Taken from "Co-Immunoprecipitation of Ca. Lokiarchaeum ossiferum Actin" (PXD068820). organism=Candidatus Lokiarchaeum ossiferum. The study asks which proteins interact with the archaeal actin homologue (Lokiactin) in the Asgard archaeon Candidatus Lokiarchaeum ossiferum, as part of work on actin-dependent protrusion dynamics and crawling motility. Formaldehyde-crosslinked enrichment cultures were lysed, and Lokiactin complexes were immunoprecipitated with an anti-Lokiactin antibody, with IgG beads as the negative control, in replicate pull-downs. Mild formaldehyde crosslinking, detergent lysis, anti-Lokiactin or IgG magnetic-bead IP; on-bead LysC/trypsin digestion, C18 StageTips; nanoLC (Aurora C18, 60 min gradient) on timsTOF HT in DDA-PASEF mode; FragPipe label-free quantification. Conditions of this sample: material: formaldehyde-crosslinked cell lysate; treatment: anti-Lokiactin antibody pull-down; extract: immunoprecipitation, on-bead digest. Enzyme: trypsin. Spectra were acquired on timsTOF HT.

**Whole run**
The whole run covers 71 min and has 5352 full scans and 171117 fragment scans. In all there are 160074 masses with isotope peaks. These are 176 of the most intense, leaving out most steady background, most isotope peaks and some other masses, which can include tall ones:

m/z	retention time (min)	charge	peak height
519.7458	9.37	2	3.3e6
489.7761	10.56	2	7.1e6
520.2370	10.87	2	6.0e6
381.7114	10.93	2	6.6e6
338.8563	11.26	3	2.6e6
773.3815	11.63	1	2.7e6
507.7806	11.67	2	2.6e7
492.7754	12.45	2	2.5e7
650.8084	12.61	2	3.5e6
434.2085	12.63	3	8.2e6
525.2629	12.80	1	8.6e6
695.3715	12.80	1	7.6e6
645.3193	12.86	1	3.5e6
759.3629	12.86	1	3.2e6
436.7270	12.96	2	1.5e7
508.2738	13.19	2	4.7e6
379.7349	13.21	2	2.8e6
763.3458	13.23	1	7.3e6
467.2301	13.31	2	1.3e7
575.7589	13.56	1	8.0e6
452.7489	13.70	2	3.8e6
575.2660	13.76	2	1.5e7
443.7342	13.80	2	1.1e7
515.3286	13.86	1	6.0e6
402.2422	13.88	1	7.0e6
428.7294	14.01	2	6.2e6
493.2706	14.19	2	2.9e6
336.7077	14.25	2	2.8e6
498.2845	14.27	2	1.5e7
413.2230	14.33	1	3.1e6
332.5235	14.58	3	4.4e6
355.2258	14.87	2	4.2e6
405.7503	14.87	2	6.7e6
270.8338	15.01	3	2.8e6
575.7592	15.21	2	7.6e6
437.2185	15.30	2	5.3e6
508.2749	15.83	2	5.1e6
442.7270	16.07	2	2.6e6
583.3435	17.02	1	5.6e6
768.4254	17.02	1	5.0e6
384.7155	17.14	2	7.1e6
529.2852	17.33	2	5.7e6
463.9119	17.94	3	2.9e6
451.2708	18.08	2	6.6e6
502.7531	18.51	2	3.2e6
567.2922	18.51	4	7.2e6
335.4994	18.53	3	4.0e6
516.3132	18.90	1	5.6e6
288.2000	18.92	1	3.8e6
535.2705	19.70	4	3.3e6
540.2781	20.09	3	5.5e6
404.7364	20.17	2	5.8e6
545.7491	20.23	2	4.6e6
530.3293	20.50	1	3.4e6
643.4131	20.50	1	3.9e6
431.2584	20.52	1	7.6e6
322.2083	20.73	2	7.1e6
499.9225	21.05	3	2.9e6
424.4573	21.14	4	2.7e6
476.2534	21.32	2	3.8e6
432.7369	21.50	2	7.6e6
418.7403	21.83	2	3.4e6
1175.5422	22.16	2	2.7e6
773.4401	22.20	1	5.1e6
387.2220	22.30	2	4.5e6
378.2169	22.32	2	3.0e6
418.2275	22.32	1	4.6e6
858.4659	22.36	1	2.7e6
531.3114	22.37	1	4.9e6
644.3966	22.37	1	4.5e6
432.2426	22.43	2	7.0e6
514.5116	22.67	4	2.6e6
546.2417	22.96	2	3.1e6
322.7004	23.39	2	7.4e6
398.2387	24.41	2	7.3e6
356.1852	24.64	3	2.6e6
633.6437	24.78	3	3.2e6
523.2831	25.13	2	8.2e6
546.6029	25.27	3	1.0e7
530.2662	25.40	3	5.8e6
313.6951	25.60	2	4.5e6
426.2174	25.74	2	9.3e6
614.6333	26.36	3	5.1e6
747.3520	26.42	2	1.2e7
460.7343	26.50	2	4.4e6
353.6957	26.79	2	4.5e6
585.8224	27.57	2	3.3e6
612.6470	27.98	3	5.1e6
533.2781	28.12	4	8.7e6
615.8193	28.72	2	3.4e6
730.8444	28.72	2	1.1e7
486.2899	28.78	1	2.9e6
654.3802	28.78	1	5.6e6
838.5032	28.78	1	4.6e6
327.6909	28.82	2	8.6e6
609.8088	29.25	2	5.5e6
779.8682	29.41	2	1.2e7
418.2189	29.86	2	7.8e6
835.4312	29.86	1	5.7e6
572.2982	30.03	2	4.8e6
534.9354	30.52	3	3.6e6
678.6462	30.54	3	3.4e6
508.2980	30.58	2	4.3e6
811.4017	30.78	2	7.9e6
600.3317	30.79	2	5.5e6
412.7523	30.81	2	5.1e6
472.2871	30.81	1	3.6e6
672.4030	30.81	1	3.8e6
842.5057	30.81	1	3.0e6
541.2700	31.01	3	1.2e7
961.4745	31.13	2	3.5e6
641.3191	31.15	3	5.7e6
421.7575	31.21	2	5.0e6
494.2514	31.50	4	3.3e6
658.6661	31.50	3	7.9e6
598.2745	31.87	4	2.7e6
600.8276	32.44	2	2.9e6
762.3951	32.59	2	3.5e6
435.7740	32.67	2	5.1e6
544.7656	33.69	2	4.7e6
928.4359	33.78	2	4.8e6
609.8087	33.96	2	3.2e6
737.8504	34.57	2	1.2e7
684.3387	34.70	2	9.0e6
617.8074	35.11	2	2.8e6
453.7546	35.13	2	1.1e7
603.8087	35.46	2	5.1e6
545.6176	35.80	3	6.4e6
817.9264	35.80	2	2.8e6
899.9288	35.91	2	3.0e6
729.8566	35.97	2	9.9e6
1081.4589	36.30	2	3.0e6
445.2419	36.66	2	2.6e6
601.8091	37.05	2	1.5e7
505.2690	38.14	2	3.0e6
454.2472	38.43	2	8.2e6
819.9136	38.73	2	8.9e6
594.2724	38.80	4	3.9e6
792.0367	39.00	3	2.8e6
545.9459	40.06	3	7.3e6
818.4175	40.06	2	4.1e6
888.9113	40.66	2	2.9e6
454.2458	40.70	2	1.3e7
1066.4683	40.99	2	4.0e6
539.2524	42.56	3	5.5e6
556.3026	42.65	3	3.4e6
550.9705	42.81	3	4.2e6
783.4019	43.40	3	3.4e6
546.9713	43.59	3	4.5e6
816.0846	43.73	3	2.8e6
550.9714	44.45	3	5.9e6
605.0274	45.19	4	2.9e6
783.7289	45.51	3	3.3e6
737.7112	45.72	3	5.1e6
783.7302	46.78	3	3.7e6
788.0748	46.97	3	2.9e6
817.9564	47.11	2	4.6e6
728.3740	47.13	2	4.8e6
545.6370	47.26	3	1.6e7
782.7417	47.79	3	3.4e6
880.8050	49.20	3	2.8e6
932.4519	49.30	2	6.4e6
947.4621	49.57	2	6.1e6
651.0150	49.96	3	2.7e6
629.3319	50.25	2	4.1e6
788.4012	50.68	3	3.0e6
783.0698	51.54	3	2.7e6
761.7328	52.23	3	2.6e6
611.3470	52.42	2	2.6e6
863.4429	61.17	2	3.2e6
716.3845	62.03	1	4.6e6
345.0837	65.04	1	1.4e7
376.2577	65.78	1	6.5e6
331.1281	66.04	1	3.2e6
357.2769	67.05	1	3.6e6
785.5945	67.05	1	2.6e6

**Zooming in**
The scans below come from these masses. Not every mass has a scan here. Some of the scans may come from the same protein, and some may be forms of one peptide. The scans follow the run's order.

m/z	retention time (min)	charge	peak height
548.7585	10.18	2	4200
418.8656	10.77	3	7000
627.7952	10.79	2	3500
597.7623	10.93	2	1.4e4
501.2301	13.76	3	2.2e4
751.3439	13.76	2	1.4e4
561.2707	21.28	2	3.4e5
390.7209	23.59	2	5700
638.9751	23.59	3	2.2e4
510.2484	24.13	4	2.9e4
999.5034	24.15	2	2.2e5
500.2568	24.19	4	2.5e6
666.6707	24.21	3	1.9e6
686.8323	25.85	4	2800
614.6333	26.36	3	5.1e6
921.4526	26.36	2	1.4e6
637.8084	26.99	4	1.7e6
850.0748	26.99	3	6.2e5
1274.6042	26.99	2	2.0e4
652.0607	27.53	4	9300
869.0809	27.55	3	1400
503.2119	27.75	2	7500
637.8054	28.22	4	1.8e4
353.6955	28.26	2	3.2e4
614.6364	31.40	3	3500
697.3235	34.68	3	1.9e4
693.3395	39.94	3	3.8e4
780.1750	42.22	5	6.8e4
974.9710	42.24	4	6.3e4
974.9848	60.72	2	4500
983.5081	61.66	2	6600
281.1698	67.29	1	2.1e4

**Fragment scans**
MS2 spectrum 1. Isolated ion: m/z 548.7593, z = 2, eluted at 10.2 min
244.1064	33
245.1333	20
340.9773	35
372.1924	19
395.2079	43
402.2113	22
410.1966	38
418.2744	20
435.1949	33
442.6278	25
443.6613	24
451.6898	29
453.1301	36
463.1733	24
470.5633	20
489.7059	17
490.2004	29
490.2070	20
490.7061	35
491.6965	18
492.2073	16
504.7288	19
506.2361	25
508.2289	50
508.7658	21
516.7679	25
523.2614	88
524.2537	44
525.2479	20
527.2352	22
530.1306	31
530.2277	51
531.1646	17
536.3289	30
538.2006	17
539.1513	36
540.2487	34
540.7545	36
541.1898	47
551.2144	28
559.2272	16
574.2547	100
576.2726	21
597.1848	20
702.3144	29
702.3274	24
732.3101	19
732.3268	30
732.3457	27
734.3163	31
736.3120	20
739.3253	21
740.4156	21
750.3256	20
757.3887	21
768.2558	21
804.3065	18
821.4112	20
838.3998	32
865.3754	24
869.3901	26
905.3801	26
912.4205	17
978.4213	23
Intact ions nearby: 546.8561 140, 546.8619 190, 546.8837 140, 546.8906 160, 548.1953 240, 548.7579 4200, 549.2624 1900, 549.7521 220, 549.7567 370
Matched peaks: y3 +YGR at 395.21 | y4 +Q at 523.26 | b3 +TNR at 372.19 | b5 +SD at 574.25 | b6 +Q at 702.31 | b7 +Y at 865.38 | y4-NH3 at 506.24 | b8-NH3 at 905.38 | precursor-NH3^2 at 540.25 | precursor-NH3^2 M+1 at 540.75
Assignment: TNRSDQYGR
ID confidence: 95%
From: Protease 1 (P15636, Achromobacter lyticus), a common contaminant

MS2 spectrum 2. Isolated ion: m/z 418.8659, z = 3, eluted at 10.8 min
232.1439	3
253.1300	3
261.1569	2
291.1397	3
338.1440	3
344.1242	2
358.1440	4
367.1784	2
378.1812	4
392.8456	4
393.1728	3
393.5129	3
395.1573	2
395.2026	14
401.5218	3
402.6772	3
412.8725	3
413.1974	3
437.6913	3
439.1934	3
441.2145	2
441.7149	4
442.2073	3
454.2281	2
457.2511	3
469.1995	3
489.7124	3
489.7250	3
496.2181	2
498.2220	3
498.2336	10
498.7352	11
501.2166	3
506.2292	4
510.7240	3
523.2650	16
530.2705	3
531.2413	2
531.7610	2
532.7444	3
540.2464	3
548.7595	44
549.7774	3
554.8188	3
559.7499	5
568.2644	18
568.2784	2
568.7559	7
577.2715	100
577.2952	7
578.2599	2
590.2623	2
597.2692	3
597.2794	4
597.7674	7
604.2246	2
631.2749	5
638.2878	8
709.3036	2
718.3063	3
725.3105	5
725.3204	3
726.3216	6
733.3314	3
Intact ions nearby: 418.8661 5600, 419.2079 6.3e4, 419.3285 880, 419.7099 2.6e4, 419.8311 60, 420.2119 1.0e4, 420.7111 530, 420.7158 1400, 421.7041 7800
Relative to scan 1, the neutral mass is about 158.07 Da heavier. Recurring here: scan 1's y3 and y4. Moved by the same mass: that scan's b3 to 530.27 (b5 here).
Matched peaks: y2 +GR at 232.14 | y3 +Y at 395.20 | y4 +Q at 523.27 | y5 +D at 638.29 | y6 +S at 725.32 | y7^2 +R at 441.21 | y8^2 +N at 498.23 | y9^2 +T at 548.76 | y10^2 +G at 577.27 | b5 at 530.27 | y3-NH3 at 378.18 | y4-NH3 at 506.23 | y8-NH3^2 at 489.73 | y9-NH3^2 at 540.25 | y10-H2O^2 at 568.26 | y10-NH3^2 at 568.76 | y8^2 M+1 at 498.74
Assignment: TGTNRSDQYGR
ID confidence: 99%
From: Protease 1 (P15636, Achromobacter lyticus), a common contaminant

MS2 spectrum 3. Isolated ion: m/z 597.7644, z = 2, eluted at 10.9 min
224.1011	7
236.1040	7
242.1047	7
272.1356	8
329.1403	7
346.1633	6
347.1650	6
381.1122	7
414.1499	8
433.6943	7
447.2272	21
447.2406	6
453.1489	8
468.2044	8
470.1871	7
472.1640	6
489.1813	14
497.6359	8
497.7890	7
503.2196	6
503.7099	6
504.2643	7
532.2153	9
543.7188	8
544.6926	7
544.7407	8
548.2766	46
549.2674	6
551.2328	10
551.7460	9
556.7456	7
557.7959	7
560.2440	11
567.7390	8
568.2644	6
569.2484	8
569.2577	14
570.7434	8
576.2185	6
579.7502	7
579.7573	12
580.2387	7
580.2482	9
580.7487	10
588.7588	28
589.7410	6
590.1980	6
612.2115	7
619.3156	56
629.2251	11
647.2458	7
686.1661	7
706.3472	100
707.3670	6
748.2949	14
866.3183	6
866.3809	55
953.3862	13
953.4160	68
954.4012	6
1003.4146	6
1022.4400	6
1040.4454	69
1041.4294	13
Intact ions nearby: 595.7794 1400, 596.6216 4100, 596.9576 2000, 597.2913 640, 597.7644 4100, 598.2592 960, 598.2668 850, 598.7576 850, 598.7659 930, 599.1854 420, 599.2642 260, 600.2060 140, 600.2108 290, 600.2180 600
Matched peaks: y4 at 447.23 | y5 +T at 548.28 | y6 +A at 619.32 | y7 +S at 706.35 | y8 +C[Carbamidomethyl] at 866.38 | y8^2 at 433.69 | y9 +S at 953.42 | y10 +S at 1040.45 | y11^2 +P at 569.25 | b4 at 329.14 | b5 +C[Carbamidomethyl] at 489.18 | b6 +S at 576.22 | b7 +A at 647.25 | b8 +T at 748.29 | y2-NH3 at 272.14 | y9-H2O^2 at 468.20 | y10-H2O at 1022.44 | y11-H2O^2 at 560.24 | b3-H2O at 224.10 | b7-H2O at 629.23 | precursor-H2O^2 at 588.76
Assignment: GPSSC[Carbamidomethyl]SATGTNR
ID confidence: 99%
From: Protease 1 (P15636, Achromobacter lyticus), a common contaminant

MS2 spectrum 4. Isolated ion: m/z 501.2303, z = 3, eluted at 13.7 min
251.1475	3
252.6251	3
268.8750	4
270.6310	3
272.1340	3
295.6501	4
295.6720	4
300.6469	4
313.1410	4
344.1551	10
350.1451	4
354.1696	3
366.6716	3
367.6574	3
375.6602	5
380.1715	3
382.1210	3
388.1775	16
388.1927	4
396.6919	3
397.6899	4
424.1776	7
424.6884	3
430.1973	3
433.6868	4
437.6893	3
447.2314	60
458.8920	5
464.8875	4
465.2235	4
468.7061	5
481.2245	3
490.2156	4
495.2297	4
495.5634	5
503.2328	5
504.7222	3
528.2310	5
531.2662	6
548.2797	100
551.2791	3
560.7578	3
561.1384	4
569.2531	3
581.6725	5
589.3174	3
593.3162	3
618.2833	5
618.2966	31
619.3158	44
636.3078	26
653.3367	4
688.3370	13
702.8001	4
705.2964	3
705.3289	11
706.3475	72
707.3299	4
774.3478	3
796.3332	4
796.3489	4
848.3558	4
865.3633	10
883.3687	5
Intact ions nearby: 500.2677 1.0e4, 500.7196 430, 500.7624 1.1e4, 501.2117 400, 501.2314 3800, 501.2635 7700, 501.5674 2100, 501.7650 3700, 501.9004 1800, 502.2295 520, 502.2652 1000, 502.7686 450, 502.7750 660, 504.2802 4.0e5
Against scan 3, the neutral mass is about 307.15 Da heavier. The peaks in common include that scan's y4, y5, y6, y7, y8^2 and y11^2. Moved by the same mass: scan 3's b4 to 636.31 (b7 here), b5 to 796.33 (b8 here), b6 to 883.37 (b9 here).
Matched peaks: y4 at 447.23 | y5 +T at 548.28 | y6 +A at 619.32 | y7 +S at 706.35 | y8^2 +C[Carbamidomethyl] at 433.69 | y11^2 +PSS at 569.25 | b2 +LH at 251.15 | b7 at 636.31 | b8 +C[Carbamidomethyl] at 796.33 | b9 +S at 883.37 | b11^2 +AT at 528.23 | y2-NH3 at 272.13 | y4-NH3 at 430.20 | y7-H2O at 688.34 | y8-H2O at 848.36 | y8-H2O^2 at 424.69 | b6-H2O at 531.27 | b7-H2O at 618.30 | b9-H2O at 865.36 | b10-H2O^2 at 468.71 | precursor-H2O^3 at 495.23 | precursor-NH3^3 at 495.56
Assignment: LHGGPSSC[Carbamidomethyl]SATGTNR
ID confidence: 99%
From: Protease 1 (P15636, Achromobacter lyticus), a common contaminant

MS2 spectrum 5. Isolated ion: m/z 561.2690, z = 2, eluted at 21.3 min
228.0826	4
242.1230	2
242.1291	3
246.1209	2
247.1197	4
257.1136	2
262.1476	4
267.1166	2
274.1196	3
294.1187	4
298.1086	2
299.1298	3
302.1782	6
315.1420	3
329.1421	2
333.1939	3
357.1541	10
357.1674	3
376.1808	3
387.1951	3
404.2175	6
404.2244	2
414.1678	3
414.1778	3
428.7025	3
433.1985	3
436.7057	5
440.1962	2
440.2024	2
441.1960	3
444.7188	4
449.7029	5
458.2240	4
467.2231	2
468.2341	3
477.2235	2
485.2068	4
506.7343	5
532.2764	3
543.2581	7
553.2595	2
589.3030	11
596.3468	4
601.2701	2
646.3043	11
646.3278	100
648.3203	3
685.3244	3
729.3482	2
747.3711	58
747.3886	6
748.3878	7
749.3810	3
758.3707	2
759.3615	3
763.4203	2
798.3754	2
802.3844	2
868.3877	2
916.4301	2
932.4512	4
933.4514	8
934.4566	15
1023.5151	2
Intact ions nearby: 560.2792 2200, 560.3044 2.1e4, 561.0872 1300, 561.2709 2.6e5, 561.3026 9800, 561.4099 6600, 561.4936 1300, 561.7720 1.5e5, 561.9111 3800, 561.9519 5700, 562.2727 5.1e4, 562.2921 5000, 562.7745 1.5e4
Matched peaks: y2 +SR at 262.15 | y3 +A at 333.19 | y4 +A at 404.22 | y6 +GA at 532.28 | y7 +G at 589.30 | y8 +G at 646.33 | y9 +T at 747.37 | y10 +W at 933.45 | y10^2 at 467.22 | y4-NH3 at 387.20 | y10-NH3 at 916.43 | y10-H2O^2 at 458.22 | b3-H2O at 357.15 | int SW-CO at 246.12 | int SW at 274.12
Assignment: TSWTGGGAAASR
ID confidence: 99%
From: Protease 1 (P15636, Achromobacter lyticus), a common contaminant

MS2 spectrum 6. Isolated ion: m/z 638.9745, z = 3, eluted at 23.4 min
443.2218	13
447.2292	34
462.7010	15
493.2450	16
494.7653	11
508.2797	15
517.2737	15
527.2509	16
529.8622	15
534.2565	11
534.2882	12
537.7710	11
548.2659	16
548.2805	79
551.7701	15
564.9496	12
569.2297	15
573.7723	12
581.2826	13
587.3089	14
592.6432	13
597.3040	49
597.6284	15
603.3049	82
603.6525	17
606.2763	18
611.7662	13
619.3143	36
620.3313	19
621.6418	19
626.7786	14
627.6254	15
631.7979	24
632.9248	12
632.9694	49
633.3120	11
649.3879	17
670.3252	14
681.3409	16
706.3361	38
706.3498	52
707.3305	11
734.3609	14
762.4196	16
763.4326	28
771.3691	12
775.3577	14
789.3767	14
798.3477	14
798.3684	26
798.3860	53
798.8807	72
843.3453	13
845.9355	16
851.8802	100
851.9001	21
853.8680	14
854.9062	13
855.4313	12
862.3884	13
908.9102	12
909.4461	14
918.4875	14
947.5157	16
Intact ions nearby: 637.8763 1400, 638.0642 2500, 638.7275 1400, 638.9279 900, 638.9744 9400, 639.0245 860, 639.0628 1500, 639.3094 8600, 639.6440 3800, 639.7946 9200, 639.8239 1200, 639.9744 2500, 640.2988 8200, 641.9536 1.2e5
Matched peaks: y4 at 447.23 | y5 +T at 548.28 | y6 +A at 619.31 | y7 +S at 706.35 | y17^2 at 851.88 | b8 at 762.42 | b18-NH3^2 at 862.39 | precursor-H2O^3 at 632.97
Assignment: VLGQLHGGP[Oxidation]SSC[Carbamidomethyl]SATGTNR
ID confidence: 35%
From: Protease 1 (P15636, Achromobacter lyticus), a common contaminant, if the peptide is right

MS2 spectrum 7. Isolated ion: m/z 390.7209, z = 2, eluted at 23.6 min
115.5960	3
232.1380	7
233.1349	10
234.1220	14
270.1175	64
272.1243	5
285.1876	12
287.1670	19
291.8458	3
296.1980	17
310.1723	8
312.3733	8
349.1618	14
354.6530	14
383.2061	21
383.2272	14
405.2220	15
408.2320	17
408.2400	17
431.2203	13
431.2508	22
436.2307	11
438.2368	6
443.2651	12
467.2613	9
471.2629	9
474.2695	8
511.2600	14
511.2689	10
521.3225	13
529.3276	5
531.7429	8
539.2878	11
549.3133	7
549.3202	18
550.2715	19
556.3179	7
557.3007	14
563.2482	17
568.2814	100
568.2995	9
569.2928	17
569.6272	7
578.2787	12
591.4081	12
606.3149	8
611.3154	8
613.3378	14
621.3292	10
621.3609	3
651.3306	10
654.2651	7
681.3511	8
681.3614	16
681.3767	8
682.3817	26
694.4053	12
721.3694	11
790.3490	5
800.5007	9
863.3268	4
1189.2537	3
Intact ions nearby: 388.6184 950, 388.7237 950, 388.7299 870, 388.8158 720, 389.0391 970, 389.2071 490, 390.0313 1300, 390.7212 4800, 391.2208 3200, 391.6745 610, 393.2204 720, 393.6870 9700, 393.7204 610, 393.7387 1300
Matched peaks: y3 +HGG at 270.12 | y4 +L at 383.21 | y5 +Q at 511.26 | y6 +G at 568.28 | y7 +L at 681.36 | int GQLH at 436.23
Assignment: VLGQLHGG
ID confidence: 99%
From: Protease 1 (P15636, Achromobacter lyticus), a common contaminant

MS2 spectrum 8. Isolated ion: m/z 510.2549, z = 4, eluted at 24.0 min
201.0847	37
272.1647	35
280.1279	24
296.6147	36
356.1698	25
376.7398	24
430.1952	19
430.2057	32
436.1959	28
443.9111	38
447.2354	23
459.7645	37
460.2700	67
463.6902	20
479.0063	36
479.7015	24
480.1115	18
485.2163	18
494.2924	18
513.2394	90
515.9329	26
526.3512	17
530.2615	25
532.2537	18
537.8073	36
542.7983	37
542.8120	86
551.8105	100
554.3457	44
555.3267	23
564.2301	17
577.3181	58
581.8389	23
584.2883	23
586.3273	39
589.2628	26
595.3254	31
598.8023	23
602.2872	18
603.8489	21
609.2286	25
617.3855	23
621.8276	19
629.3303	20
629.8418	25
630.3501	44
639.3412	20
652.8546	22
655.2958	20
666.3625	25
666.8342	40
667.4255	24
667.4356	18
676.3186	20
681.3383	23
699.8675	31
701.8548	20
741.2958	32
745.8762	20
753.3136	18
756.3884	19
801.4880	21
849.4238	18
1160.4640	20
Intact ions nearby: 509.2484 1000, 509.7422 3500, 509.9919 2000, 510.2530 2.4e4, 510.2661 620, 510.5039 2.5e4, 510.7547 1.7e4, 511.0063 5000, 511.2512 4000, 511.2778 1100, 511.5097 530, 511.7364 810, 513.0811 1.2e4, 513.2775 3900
Matched peaks: no assignments
Assignment: none found

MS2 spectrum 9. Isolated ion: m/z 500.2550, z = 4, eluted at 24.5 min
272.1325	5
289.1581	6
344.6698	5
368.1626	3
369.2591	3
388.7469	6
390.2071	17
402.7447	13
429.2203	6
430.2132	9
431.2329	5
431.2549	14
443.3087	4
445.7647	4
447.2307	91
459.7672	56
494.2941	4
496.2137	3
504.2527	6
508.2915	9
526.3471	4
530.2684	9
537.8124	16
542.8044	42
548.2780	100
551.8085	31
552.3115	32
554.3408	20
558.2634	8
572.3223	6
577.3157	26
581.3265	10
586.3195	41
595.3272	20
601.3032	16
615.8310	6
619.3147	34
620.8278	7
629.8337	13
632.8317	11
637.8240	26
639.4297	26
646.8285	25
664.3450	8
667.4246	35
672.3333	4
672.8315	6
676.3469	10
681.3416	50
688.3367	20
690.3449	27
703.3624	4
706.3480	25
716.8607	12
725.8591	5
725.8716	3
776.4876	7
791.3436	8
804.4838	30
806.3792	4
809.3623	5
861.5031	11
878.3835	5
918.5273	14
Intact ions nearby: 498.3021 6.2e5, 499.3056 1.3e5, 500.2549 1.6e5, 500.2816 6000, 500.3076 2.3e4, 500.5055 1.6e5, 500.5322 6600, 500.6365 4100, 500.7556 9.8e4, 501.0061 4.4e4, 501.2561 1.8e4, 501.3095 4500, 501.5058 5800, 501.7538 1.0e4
Against scan 4, this peptide measures about 496.32 Da heavier. Shared peaks include scan 4's y4, y5, y6 and y7.
Matched peaks: y2 +NR at 289.16 | y3 +T at 390.21 | y4 +G at 447.23 | y5 +T at 548.28 | y6 +A at 619.31 | y7 +S at 706.35 | y8 +C at 809.36 | b3 +RVL at 369.26 | b5 +GQ at 554.34 | b6 +L at 667.42 | b7 +H at 804.48 | b7^2 at 402.74 | b8 +G at 861.50 | b8^2 at 431.25 | b9 +G at 918.53 | b9^2 at 459.77 | b10^2 +P at 508.29 | b11^2 +S at 551.81 | b12^2 +S at 595.33 | b13^2 +C at 646.83 | b14^2 +S at 690.34 | b15^2 +A at 725.86 | y2-NH3 at 272.13 | y4-H2O at 429.22 | y5-H2O at 530.27 | y6-H2O at 601.30 | y7-H2O at 688.34 | y7-H2O^2 at 344.67 | y8-H2O at 791.34 | y9-H2O at 878.38 | b11-H2O^2 at 542.80 | b12-H2O^2 at 586.32 | b13-H2O^2 at 637.82 | b14-H2O^2 at 681.34 | b15-H2O^2 at 716.86 | a5 at 526.35 | a6 at 639.43 | a7 at 776.49 | b11^2 M+1 at 552.31
Assignment: RVLGQLHGGPSSCSATGTNR
ID confidence: 99%
From: Protease 1 (P15636, Achromobacter lyticus), a common contaminant

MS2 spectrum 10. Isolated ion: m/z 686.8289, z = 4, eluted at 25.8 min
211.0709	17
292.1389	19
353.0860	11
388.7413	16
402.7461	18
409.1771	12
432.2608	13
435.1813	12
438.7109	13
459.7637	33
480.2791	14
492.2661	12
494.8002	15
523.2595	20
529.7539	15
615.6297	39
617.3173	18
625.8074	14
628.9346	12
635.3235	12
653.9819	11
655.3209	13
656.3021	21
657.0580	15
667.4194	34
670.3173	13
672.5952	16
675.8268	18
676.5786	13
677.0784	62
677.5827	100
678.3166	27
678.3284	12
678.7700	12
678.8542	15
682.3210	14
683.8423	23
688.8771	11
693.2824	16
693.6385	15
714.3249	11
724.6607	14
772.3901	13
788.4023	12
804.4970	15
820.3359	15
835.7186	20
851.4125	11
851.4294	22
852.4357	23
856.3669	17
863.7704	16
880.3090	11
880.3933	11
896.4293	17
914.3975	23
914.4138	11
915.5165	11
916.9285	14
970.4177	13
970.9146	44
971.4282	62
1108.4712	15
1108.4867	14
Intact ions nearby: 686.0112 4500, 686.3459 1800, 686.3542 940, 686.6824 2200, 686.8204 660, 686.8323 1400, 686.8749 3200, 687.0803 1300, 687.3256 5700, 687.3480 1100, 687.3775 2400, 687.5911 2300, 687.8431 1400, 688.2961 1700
Matched peaks: y4 at 523.26 | y19^2 at 970.91 | y20^3 +H at 693.28 | b6 at 667.42 | b7 +H at 804.50 | b7^2 at 402.75 | b9^2 +GG at 459.76 | y16-H2O^2 at 856.37 | precursor-H2O^4 at 682.32
Assignment: RVLGQLHGGPSSC[Carbamidomethyl]SATGTN[Ammonia-loss]RSDQYGR
ID confidence: 30%
From: Protease 1 (P15636, Achromobacter lyticus), a common contaminant, if the peptide is right

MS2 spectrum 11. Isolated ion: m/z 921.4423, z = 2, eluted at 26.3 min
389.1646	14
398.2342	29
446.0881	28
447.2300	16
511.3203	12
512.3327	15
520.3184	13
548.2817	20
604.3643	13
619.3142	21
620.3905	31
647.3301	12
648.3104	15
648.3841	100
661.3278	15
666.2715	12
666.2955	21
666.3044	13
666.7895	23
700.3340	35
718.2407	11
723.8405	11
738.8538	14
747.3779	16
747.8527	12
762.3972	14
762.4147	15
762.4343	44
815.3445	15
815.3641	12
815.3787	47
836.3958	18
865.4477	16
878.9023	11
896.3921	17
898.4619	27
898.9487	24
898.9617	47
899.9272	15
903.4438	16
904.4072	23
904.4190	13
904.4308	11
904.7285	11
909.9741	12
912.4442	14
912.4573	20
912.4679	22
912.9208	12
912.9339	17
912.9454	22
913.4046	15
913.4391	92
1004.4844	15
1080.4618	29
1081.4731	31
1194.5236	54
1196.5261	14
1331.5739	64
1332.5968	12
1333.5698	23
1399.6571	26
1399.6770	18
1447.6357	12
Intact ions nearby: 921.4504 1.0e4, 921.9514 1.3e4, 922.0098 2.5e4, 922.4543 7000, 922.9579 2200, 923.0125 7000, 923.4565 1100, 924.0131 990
Against scan 9, the neutral mass is about 156.12 Da lighter. Recurring here: that scan's y4, y5 and y6.
Matched peaks: y4 at 447.23 | y5 +T at 548.28 | y6 +A at 619.31 | y9 +SCS at 896.39 | y11 +PS at 1080.46 | y13 +GG at 1194.52 | y14 +H at 1331.57 | y14^2 at 666.30 | y17^2 +GQL at 815.38 | b4 at 398.23 | b5 +L at 511.32 | b6 +H at 648.38 | b8 +GG at 762.43 | a6 at 620.39 | precursor-H2O^2 at 912.44 | precursor-NH3^2 at 912.93 | y11 M+1 at 1081.47
Assignment: VLGQLHGGPSSCSATGTNR
ID confidence: 99%
From: Protease 1 (P15636, Achromobacter lyticus), a common contaminant

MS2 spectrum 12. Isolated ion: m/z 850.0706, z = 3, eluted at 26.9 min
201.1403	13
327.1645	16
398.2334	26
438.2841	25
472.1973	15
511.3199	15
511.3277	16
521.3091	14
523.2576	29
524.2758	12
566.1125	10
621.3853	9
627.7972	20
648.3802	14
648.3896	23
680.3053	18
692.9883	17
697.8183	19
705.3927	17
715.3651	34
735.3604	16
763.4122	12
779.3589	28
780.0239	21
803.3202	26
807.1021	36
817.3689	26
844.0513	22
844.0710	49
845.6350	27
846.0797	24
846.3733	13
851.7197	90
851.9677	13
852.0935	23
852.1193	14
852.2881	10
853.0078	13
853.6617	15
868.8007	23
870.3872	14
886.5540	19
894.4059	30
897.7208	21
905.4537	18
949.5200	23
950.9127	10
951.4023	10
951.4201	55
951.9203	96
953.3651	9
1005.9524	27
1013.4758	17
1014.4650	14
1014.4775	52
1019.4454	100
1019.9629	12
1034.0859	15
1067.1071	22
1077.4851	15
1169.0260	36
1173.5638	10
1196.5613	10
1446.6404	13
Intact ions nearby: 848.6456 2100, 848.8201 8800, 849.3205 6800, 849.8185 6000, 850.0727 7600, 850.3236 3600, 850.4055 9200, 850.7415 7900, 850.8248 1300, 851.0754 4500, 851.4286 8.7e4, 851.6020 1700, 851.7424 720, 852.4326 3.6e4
Relative to scan 11, this peptide measures about 706.32 Da heavier. The peaks in common include scan 11's b4, b5 and b6. Moved by the same mass, divided by the ion's charge: scan 11's y14^2 to 1019.45 (y20^2 here).
Matched peaks: y4 at 523.26 | y11^2 at 627.80 | y19^2 at 950.91 | y20^2 +H at 1019.45 | b4 at 398.23 | b5 +L at 511.33 | b6 +H at 648.38 | b7 +G at 705.39 | b21^2 at 1013.48 | b22^2 +Q at 1077.49 | y13-H2O^2 at 697.82 | precursor-H2O^3 at 844.07
Assignment: VLGQLHGGPSSCSATGTNRSDQYGR
ID confidence: 90%
From: Protease 1 (P15636, Achromobacter lyticus), a common contaminant

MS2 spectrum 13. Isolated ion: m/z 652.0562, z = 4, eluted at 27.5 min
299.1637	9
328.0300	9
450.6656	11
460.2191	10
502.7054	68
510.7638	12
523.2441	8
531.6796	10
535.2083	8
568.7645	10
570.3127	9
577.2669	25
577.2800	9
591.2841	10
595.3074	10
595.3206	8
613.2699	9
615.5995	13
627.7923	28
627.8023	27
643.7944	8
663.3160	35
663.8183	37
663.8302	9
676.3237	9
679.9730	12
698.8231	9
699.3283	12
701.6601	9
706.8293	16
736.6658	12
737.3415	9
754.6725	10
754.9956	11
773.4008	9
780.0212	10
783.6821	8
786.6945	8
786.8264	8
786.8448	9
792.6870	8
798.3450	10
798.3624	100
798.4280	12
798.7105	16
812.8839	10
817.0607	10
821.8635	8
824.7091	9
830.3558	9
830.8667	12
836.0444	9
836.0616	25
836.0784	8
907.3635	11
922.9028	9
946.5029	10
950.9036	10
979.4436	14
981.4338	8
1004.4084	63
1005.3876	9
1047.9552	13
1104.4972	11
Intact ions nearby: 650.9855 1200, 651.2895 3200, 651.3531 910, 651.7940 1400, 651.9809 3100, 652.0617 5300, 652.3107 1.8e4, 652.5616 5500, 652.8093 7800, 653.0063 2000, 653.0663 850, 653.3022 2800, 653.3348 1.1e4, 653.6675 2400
Matched peaks: y10^2 at 577.27 | y11^2 +T at 627.79 | y12^2 +A at 663.32 | y13^2 +S at 706.83 | y14^2 +C[Carbamidomethyl] at 786.84 | y15^2 +S at 830.36 | y18^2 +GPS at 950.90 | y19^2 +G at 979.44 | y20^2 +H at 1047.96 | y21^2 +L at 1104.50 | y21^3 at 736.67 | y23^3 +GQ at 798.36 | y24^3 +L at 836.06 | b10 at 946.50 | b14^2 at 676.32 | y10-NH3^2 at 568.76 | y15-NH3^2 at 821.86 | y12^2 M+1 at 663.82
Assignment: VLGQLHGGPSSC[Carbamidomethyl]SATGTNRSDQYGR
ID confidence: 99%
From: Protease 1 (P15636, Achromobacter lyticus), a common contaminant

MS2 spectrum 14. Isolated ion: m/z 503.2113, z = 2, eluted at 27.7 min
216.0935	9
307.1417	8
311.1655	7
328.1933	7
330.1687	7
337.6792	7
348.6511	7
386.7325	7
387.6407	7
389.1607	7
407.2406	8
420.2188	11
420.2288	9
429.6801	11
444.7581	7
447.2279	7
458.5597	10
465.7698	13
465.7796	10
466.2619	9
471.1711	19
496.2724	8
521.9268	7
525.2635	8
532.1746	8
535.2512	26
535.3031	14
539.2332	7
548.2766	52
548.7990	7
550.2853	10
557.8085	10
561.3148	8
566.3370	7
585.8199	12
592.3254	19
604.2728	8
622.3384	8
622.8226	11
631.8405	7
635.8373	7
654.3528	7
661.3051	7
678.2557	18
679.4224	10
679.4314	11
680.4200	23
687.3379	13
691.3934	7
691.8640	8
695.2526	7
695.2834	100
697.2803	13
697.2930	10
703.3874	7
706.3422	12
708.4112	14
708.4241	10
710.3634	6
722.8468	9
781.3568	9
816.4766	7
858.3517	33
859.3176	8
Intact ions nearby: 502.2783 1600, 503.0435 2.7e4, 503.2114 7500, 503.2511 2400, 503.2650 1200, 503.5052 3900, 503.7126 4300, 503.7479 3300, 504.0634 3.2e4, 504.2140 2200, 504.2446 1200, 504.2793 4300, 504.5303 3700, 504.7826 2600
Matched peaks: y2 +C[Carbamidomethyl]K at 307.14 | y3 +I at 420.23 | y4 +D at 535.25 | y5 +C[Carbamidomethyl] at 695.28 | y6 +Y at 858.35 | y6^2 at 429.68 | b3 +FYC[Carbamidomethyl] at 471.17 | b6 +DIC[Carbamidomethyl] at 859.32 | y5-NH3 at 678.26
Assignment: FYC[Carbamidomethyl]DIC[Carbamidomethyl]K
ID confidence: 99%
From: Uncharacterized protein (NEF87_003476, A0ABY6HX84)

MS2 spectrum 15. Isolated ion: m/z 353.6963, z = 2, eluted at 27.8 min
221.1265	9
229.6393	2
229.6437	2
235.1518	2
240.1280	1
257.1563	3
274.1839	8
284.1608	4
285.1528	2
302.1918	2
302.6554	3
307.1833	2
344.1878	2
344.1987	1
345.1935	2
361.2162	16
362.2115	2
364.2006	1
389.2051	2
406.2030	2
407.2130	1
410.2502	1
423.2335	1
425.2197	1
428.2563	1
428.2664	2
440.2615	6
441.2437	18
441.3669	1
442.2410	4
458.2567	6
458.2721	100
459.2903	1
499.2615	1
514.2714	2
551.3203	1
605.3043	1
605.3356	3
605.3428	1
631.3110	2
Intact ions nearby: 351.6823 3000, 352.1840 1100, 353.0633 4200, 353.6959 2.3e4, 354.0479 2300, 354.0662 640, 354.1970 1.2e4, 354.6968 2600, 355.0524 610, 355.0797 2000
Matched peaks: no assignments
Assignment: no peptide assigned

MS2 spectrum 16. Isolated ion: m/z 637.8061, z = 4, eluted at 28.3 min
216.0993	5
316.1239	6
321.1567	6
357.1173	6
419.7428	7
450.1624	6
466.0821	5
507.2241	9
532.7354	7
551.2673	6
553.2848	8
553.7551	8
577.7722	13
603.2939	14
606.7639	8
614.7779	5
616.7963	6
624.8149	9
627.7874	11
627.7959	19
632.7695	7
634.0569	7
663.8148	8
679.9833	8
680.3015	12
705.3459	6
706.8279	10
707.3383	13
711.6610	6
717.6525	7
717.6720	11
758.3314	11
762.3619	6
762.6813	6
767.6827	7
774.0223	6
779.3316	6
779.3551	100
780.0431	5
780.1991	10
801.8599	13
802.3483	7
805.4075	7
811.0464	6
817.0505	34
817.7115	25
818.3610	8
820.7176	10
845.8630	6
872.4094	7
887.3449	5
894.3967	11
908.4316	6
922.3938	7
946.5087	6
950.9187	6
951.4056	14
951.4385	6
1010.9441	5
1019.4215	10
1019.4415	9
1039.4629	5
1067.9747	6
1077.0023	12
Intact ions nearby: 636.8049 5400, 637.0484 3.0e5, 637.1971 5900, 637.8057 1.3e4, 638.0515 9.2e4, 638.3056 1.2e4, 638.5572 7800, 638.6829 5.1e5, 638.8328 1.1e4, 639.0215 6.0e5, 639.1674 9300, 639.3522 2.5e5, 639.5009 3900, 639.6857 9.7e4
The same neutral mass as scan 12, in a different charge state. Shared peaks include that scan's y11^2, y19^2 and y20^2.
Matched peaks: y11^2 at 627.80 | y13^2 +SA at 706.83 | y14^2 +C at 758.33 | y15^2 +S at 801.86 | y18^2 +GPS at 922.39 | y19^2 +G at 950.92 | y20^2 +H at 1019.44 | y21^3 +L at 717.65 | y23^3 +GQ at 779.36 | y24^3 +L at 817.05 | b10 at 946.51 | y20-NH3^2 at 1010.94 | b13-H2O^2 at 603.29
Assignment: VLGQLHGGPSSCSATGTNRSDQYGR
ID confidence: 90%
From: Protease 1 (P15636, Achromobacter lyticus), a common contaminant

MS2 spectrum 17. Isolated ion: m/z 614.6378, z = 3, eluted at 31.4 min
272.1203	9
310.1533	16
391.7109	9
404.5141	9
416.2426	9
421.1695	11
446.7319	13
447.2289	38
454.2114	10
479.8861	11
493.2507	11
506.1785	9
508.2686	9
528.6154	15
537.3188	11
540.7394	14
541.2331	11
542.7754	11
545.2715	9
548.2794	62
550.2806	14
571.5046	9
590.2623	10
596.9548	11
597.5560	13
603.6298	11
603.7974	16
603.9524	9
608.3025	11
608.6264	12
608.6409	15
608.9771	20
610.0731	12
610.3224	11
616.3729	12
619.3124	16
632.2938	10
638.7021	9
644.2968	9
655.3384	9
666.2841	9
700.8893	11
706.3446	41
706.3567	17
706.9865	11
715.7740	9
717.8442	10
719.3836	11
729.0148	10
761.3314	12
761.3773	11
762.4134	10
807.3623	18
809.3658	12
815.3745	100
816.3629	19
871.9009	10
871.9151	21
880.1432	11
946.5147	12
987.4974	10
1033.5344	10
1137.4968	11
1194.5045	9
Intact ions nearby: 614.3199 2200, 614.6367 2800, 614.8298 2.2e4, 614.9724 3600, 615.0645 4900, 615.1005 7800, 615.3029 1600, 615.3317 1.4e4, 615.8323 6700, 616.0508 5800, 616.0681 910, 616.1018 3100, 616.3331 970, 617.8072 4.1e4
The same neutral mass as scan 11, in a different charge state, but 5 min later. Recurring here: scan 11's y4, y5, y6, y13, y14^2 and y17^2.
Matched peaks: y4 at 447.23 | y5 +T at 548.28 | y6 +A at 619.31 | y7 +S at 706.34 | y8 +C at 809.37 | y11^2 +PSS at 540.74 | y12 +G at 1137.50 | y13 +G at 1194.50 | y14^2 +H at 666.28 | y17^2 +GQL at 815.37 | y18^2 +L at 871.92 | b8 at 762.41 | b10 +PS at 946.51 | b11 +S at 1033.53 | b11-H2O^2 at 508.27 | b16-H2O^2 at 717.84 | precursor-H2O^3 at 608.63
Assignment: VLGQLHGGPSSCSATGTNR
ID confidence: 99%
From: Protease 1 (P15636, Achromobacter lyticus), a common contaminant

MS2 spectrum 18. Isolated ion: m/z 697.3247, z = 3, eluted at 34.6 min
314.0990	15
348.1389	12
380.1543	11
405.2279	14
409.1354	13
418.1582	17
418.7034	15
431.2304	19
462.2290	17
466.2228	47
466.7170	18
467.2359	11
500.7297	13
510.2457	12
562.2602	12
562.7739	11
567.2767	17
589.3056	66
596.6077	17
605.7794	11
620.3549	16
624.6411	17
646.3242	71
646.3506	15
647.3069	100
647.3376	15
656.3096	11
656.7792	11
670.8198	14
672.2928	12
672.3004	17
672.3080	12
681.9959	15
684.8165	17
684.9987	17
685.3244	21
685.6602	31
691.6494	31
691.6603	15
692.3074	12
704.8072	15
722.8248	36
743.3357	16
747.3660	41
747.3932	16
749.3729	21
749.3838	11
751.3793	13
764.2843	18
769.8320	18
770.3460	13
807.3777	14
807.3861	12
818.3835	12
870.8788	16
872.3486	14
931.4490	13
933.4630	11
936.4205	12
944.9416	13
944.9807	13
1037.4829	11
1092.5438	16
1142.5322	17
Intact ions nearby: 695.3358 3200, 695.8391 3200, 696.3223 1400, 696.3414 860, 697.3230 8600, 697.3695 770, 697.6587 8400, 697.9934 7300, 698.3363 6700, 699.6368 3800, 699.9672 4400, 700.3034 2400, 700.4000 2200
Matched peaks: no assignments
Assignment: not identified

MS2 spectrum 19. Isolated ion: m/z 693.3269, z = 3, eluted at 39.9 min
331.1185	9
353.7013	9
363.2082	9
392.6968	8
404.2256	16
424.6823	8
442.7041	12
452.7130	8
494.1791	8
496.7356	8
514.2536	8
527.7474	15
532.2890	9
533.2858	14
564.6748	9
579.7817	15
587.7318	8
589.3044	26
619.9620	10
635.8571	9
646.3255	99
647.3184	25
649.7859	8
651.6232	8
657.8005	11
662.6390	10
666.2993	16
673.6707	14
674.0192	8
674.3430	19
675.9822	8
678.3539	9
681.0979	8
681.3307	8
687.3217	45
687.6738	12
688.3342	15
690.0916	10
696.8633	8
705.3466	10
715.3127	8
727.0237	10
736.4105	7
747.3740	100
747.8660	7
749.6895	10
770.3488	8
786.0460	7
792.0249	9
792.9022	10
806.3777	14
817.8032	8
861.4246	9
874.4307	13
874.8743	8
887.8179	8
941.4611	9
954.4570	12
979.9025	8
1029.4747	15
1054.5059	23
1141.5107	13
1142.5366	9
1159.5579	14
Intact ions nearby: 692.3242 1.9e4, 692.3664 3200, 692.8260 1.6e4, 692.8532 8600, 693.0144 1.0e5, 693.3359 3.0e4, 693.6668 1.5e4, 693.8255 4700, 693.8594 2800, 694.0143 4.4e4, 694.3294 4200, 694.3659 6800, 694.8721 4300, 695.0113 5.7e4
Compared with scan 5, this peptide measures about 956.44 Da heavier. Recurring here: that scan's y4, y6, y7, y8 and y9.
Matched peaks: y4 at 404.23 | y6 +GA at 532.29 | y7 +G at 589.30 | y8 +G at 646.33 | y9 +T at 747.37 | y16^2 at 792.90 | y17^2 +Y at 874.43 | b3 +SDQ at 331.12 | b4 +Y at 494.18 | b7 +GRV at 806.38 | b9 +FT at 1054.51 | b9^2 at 527.75 | b10 +S at 1141.51 | b11^2 +W[Trp->Kynurenin] at 666.30 | b11-NH3^2 at 657.80 | precursor-H2O^3 at 687.32
Assignment: SDQYGRVFTSW[Trp->Kynurenin]TGGGAAASR
ID confidence: 90%
From: Protease 1 (P15636, Achromobacter lyticus), a common contaminant

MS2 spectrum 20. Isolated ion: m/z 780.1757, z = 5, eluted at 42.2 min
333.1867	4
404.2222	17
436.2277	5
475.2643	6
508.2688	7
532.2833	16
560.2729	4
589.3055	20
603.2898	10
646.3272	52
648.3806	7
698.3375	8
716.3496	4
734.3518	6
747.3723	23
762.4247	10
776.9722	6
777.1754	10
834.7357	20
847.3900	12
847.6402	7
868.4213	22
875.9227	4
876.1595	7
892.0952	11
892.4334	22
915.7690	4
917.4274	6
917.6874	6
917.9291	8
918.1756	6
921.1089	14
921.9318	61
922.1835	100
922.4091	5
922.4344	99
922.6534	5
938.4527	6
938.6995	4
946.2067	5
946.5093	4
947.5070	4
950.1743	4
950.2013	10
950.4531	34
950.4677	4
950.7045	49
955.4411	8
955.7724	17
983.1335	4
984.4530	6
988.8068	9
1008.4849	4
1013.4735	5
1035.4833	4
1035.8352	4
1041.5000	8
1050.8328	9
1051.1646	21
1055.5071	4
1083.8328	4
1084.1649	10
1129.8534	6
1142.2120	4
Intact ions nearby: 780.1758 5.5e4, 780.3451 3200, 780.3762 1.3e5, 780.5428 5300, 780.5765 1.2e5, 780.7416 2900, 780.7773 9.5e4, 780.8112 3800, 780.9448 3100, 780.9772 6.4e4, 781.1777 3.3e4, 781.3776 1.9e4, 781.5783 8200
Relative to scan 5, the neutral mass is about 2775.32 Da heavier. Recurring here: that scan's y3, y4, y6, y7, y8 and y9.
Matched peaks: y3 +ASR at 333.19 | y4 +A at 404.22 | y5 +A at 475.26 | y6 +G at 532.28 | y7 +G at 589.31 | y8 +G at 646.33 | y9 +T at 747.37 | y24^3 at 834.74 | y25^3 +T at 868.42 | y26^3 +A at 892.10 | y27^3 +S at 921.11 | y28^3 +C at 955.44 | y29^3 +S at 984.45 | y33^3 at 1083.83 | b6 at 648.38 | b8 +GG at 762.42 | b10 +PS at 946.51 | b15^2 at 698.34 | b21^2 at 1013.47 | b29^3 at 988.81 | b30^3 +W at 1050.83 | b11-H2O^2 at 508.27 | b13-H2O^2 at 603.29 | int GQLH at 436.23 | y26^3 M+1 at 892.43 | b10 M+1 at 947.51 | y28^3 M+1 at 955.77 | b30^3 M+1 at 1051.16 | y33^3 M+1 at 1084.16
Assignment: VLGQLHGGPSSCSATGTNRSDQYGRVFTSWTGGGAAASR
ID confidence: 90%
From: Protease 1 (P15636, Achromobacter lyticus), a common contaminant

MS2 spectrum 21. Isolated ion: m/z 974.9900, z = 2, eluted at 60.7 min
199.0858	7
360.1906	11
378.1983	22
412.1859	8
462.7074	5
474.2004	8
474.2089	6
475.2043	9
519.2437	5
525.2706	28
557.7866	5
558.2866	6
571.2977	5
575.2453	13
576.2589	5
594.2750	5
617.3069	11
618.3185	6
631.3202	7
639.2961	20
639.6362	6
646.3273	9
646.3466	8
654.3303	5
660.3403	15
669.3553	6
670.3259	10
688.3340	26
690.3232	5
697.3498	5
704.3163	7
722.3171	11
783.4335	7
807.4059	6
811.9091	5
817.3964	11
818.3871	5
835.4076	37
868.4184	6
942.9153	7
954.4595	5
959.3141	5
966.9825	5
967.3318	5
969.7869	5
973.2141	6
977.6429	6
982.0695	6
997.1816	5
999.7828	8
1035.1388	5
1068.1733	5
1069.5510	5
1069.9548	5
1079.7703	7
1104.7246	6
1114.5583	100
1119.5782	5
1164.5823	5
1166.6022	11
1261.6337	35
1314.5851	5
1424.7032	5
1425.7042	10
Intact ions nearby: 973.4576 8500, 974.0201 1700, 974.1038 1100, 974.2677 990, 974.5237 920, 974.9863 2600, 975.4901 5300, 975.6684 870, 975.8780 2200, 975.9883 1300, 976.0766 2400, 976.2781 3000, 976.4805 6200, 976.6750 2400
Matched peaks: y5 at 646.35 | y9 at 1114.56 | y9^2 at 557.79 | y10 +F at 1261.63 | y10^2 at 631.32 | y11 +Y at 1424.70 | b3 +ITY at 378.20 | b4 +F at 525.27 | b5 +Y at 688.33 | b6 +F at 835.41 | b3-H2O at 360.19 | b5-H2O at 670.33 | b6-H2O at 817.40 | a5 at 660.34 | a6 at 807.41 | int TYF at 412.19 | int YFY at 474.20 | y9^2 M+1 at 558.29
Assignment: ITYFYFPEEIEEIQK
ID confidence: 90%
From: site-specific DNA-methyltransferase (adenine-specific) (NEF87_000479, A0ABY6HNP7)

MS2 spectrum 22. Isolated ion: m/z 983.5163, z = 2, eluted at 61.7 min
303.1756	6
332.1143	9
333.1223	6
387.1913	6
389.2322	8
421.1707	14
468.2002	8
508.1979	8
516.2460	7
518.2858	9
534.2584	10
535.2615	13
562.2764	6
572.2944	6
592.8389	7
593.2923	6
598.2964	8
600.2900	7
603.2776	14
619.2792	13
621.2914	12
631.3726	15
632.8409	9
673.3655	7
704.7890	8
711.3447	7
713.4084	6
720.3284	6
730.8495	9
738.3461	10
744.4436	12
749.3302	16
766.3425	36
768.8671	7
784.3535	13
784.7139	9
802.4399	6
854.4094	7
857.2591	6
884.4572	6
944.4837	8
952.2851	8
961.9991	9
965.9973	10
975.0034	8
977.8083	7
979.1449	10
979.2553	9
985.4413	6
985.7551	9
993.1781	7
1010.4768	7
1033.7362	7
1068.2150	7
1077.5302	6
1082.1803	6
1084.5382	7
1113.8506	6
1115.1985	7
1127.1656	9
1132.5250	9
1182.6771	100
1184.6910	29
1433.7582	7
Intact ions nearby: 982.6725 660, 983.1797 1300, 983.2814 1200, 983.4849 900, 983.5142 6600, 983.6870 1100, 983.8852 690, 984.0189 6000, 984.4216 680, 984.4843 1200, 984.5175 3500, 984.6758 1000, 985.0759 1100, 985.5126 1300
Matched peaks: y3 +EIK at 389.23 | y4 +E at 518.29 | y5 +L at 631.37 | y6 +L at 744.44 | y10 at 1182.68 | y11^2 +Y at 673.37 | b4 at 387.19 | b5 +F at 534.26 | b6 +S at 621.29 | b7 +Y at 784.35 | b5-H2O at 516.25 | b6-H2O at 603.28 | b7-H2O at 766.34 | a6 at 593.29 | precursor-NH3^2 at 975.00 | int ADFS at 421.17
Assignment: SIADFSYPNNILLEEIK
ID confidence: 99%
From: site-specific DNA-methyltransferase (adenine-specific) (NEF87_000479, A0ABY6HNP7)

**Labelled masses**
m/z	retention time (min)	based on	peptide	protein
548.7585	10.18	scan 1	TNRSDQYGR	Protease 1 (P15636) of Achromobacter lyticus, a contaminant
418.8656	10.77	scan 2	TGTNRSDQYGR	Protease 1 (P15636) of Achromobacter lyticus, a contaminant
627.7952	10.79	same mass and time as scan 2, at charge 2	TGTNRSDQYGR	Protease 1 (P15636) of Achromobacter lyticus, a contaminant
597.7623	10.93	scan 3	GPSSC[Carbamidomethyl]SATGTNR	Protease 1 (P15636) of Achromobacter lyticus, a contaminant
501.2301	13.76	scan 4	LHGGPSSC[Carbamidomethyl]SATGTNR	Protease 1 (P15636) of Achromobacter lyticus, a contaminant
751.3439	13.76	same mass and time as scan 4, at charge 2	LHGGPSSC[Carbamidomethyl]SATGTNR	Protease 1 (P15636) of Achromobacter lyticus, a contaminant
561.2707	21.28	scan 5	TSWTGGGAAASR	Protease 1 (P15636) of Achromobacter lyticus, a contaminant
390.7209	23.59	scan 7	VLGQLHGG	Protease 1 (P15636) of Achromobacter lyticus, a contaminant
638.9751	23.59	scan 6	VLGQLHGGP[Oxidation]SSC[Carbamidomethyl]SATGTNR (only a guess)	Protease 1 (P15636) of Achromobacter lyticus, a contaminant, if the peptide is right
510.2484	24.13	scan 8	unassigned	-
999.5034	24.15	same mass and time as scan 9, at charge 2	RVLGQLHGGPSSCSATGTNR	Protease 1 (P15636) of Achromobacter lyticus, a contaminant
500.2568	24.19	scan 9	RVLGQLHGGPSSCSATGTNR	Protease 1 (P15636) of Achromobacter lyticus, a contaminant
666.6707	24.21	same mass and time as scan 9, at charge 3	RVLGQLHGGPSSCSATGTNR	Protease 1 (P15636) of Achromobacter lyticus, a contaminant
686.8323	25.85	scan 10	RVLGQLHGGPSSC[Carbamidomethyl]SATGTN[Ammonia-loss]RSDQYGR (only a guess)	Protease 1 (P15636) of Achromobacter lyticus, a contaminant, if the peptide is right
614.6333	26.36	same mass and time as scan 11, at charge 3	VLGQLHGGPSSCSATGTNR	Protease 1 (P15636) of Achromobacter lyticus, a contaminant
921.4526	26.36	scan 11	VLGQLHGGPSSCSATGTNR	Protease 1 (P15636) of Achromobacter lyticus, a contaminant
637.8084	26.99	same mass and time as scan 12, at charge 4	VLGQLHGGPSSCSATGTNRSDQYGR	Protease 1 (P15636) of Achromobacter lyticus, a contaminant
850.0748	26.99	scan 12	VLGQLHGGPSSCSATGTNRSDQYGR	Protease 1 (P15636) of Achromobacter lyticus, a contaminant
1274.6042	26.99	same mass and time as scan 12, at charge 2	VLGQLHGGPSSCSATGTNRSDQYGR	Protease 1 (P15636) of Achromobacter lyticus, a contaminant
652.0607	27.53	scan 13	VLGQLHGGPSSC[Carbamidomethyl]SATGTNRSDQYGR	Protease 1 (P15636) of Achromobacter lyticus, a contaminant
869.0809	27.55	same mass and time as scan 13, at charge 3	VLGQLHGGPSSC[Carbamidomethyl]SATGTNRSDQYGR	Protease 1 (P15636) of Achromobacter lyticus, a contaminant
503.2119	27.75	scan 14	FYC[Carbamidomethyl]DIC[Carbamidomethyl]K	Uncharacterized protein (A0ABY6HX84)
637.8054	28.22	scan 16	VLGQLHGGPSSCSATGTNRSDQYGR	Protease 1 (P15636) of Achromobacter lyticus, a contaminant
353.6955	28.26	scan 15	unassigned	-
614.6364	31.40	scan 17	VLGQLHGGPSSCSATGTNR	Protease 1 (P15636) of Achromobacter lyticus, a contaminant
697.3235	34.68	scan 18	unassigned	-
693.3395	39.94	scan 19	SDQYGRVFTSW[Trp->Kynurenin]TGGGAAASR	Protease 1 (P15636) of Achromobacter lyticus, a contaminant
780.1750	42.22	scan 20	VLGQLHGGPSSCSATGTNRSDQYGRVFTSWTGGGAAASR	Protease 1 (P15636) of Achromobacter lyticus, a contaminant
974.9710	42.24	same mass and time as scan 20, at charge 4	VLGQLHGGPSSCSATGTNRSDQYGRVFTSWTGGGAAASR	Protease 1 (P15636) of Achromobacter lyticus, a contaminant
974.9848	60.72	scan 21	ITYFYFPEEIEEIQK	site-specific DNA-methyltransferase (adenine-specific) (A0ABY6HNP7)
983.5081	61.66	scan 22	SIADFSYPNNILLEEIK	site-specific DNA-methyltransferase (adenine-specific) (A0ABY6HNP7)
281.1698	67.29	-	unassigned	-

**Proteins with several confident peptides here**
- Scans 1, 2, 3, 4, 5, 7, 9, 11, 12, 13, 16, 17, 19 and 20: 11 peptides of Protease 1 (P15636, Achromobacter lyticus), a common contaminant. These scans cover residues 409-448 of its 653 residues. Scans 6 and 10 may belong here too.
- Scans 21 and 22: 2 peptides of site-specific DNA-methyltransferase (adenine-specific) (NEF87_000479, A0ABY6HNP7). These scans cover residues 38-52 and 735-751 of its 1227 residues.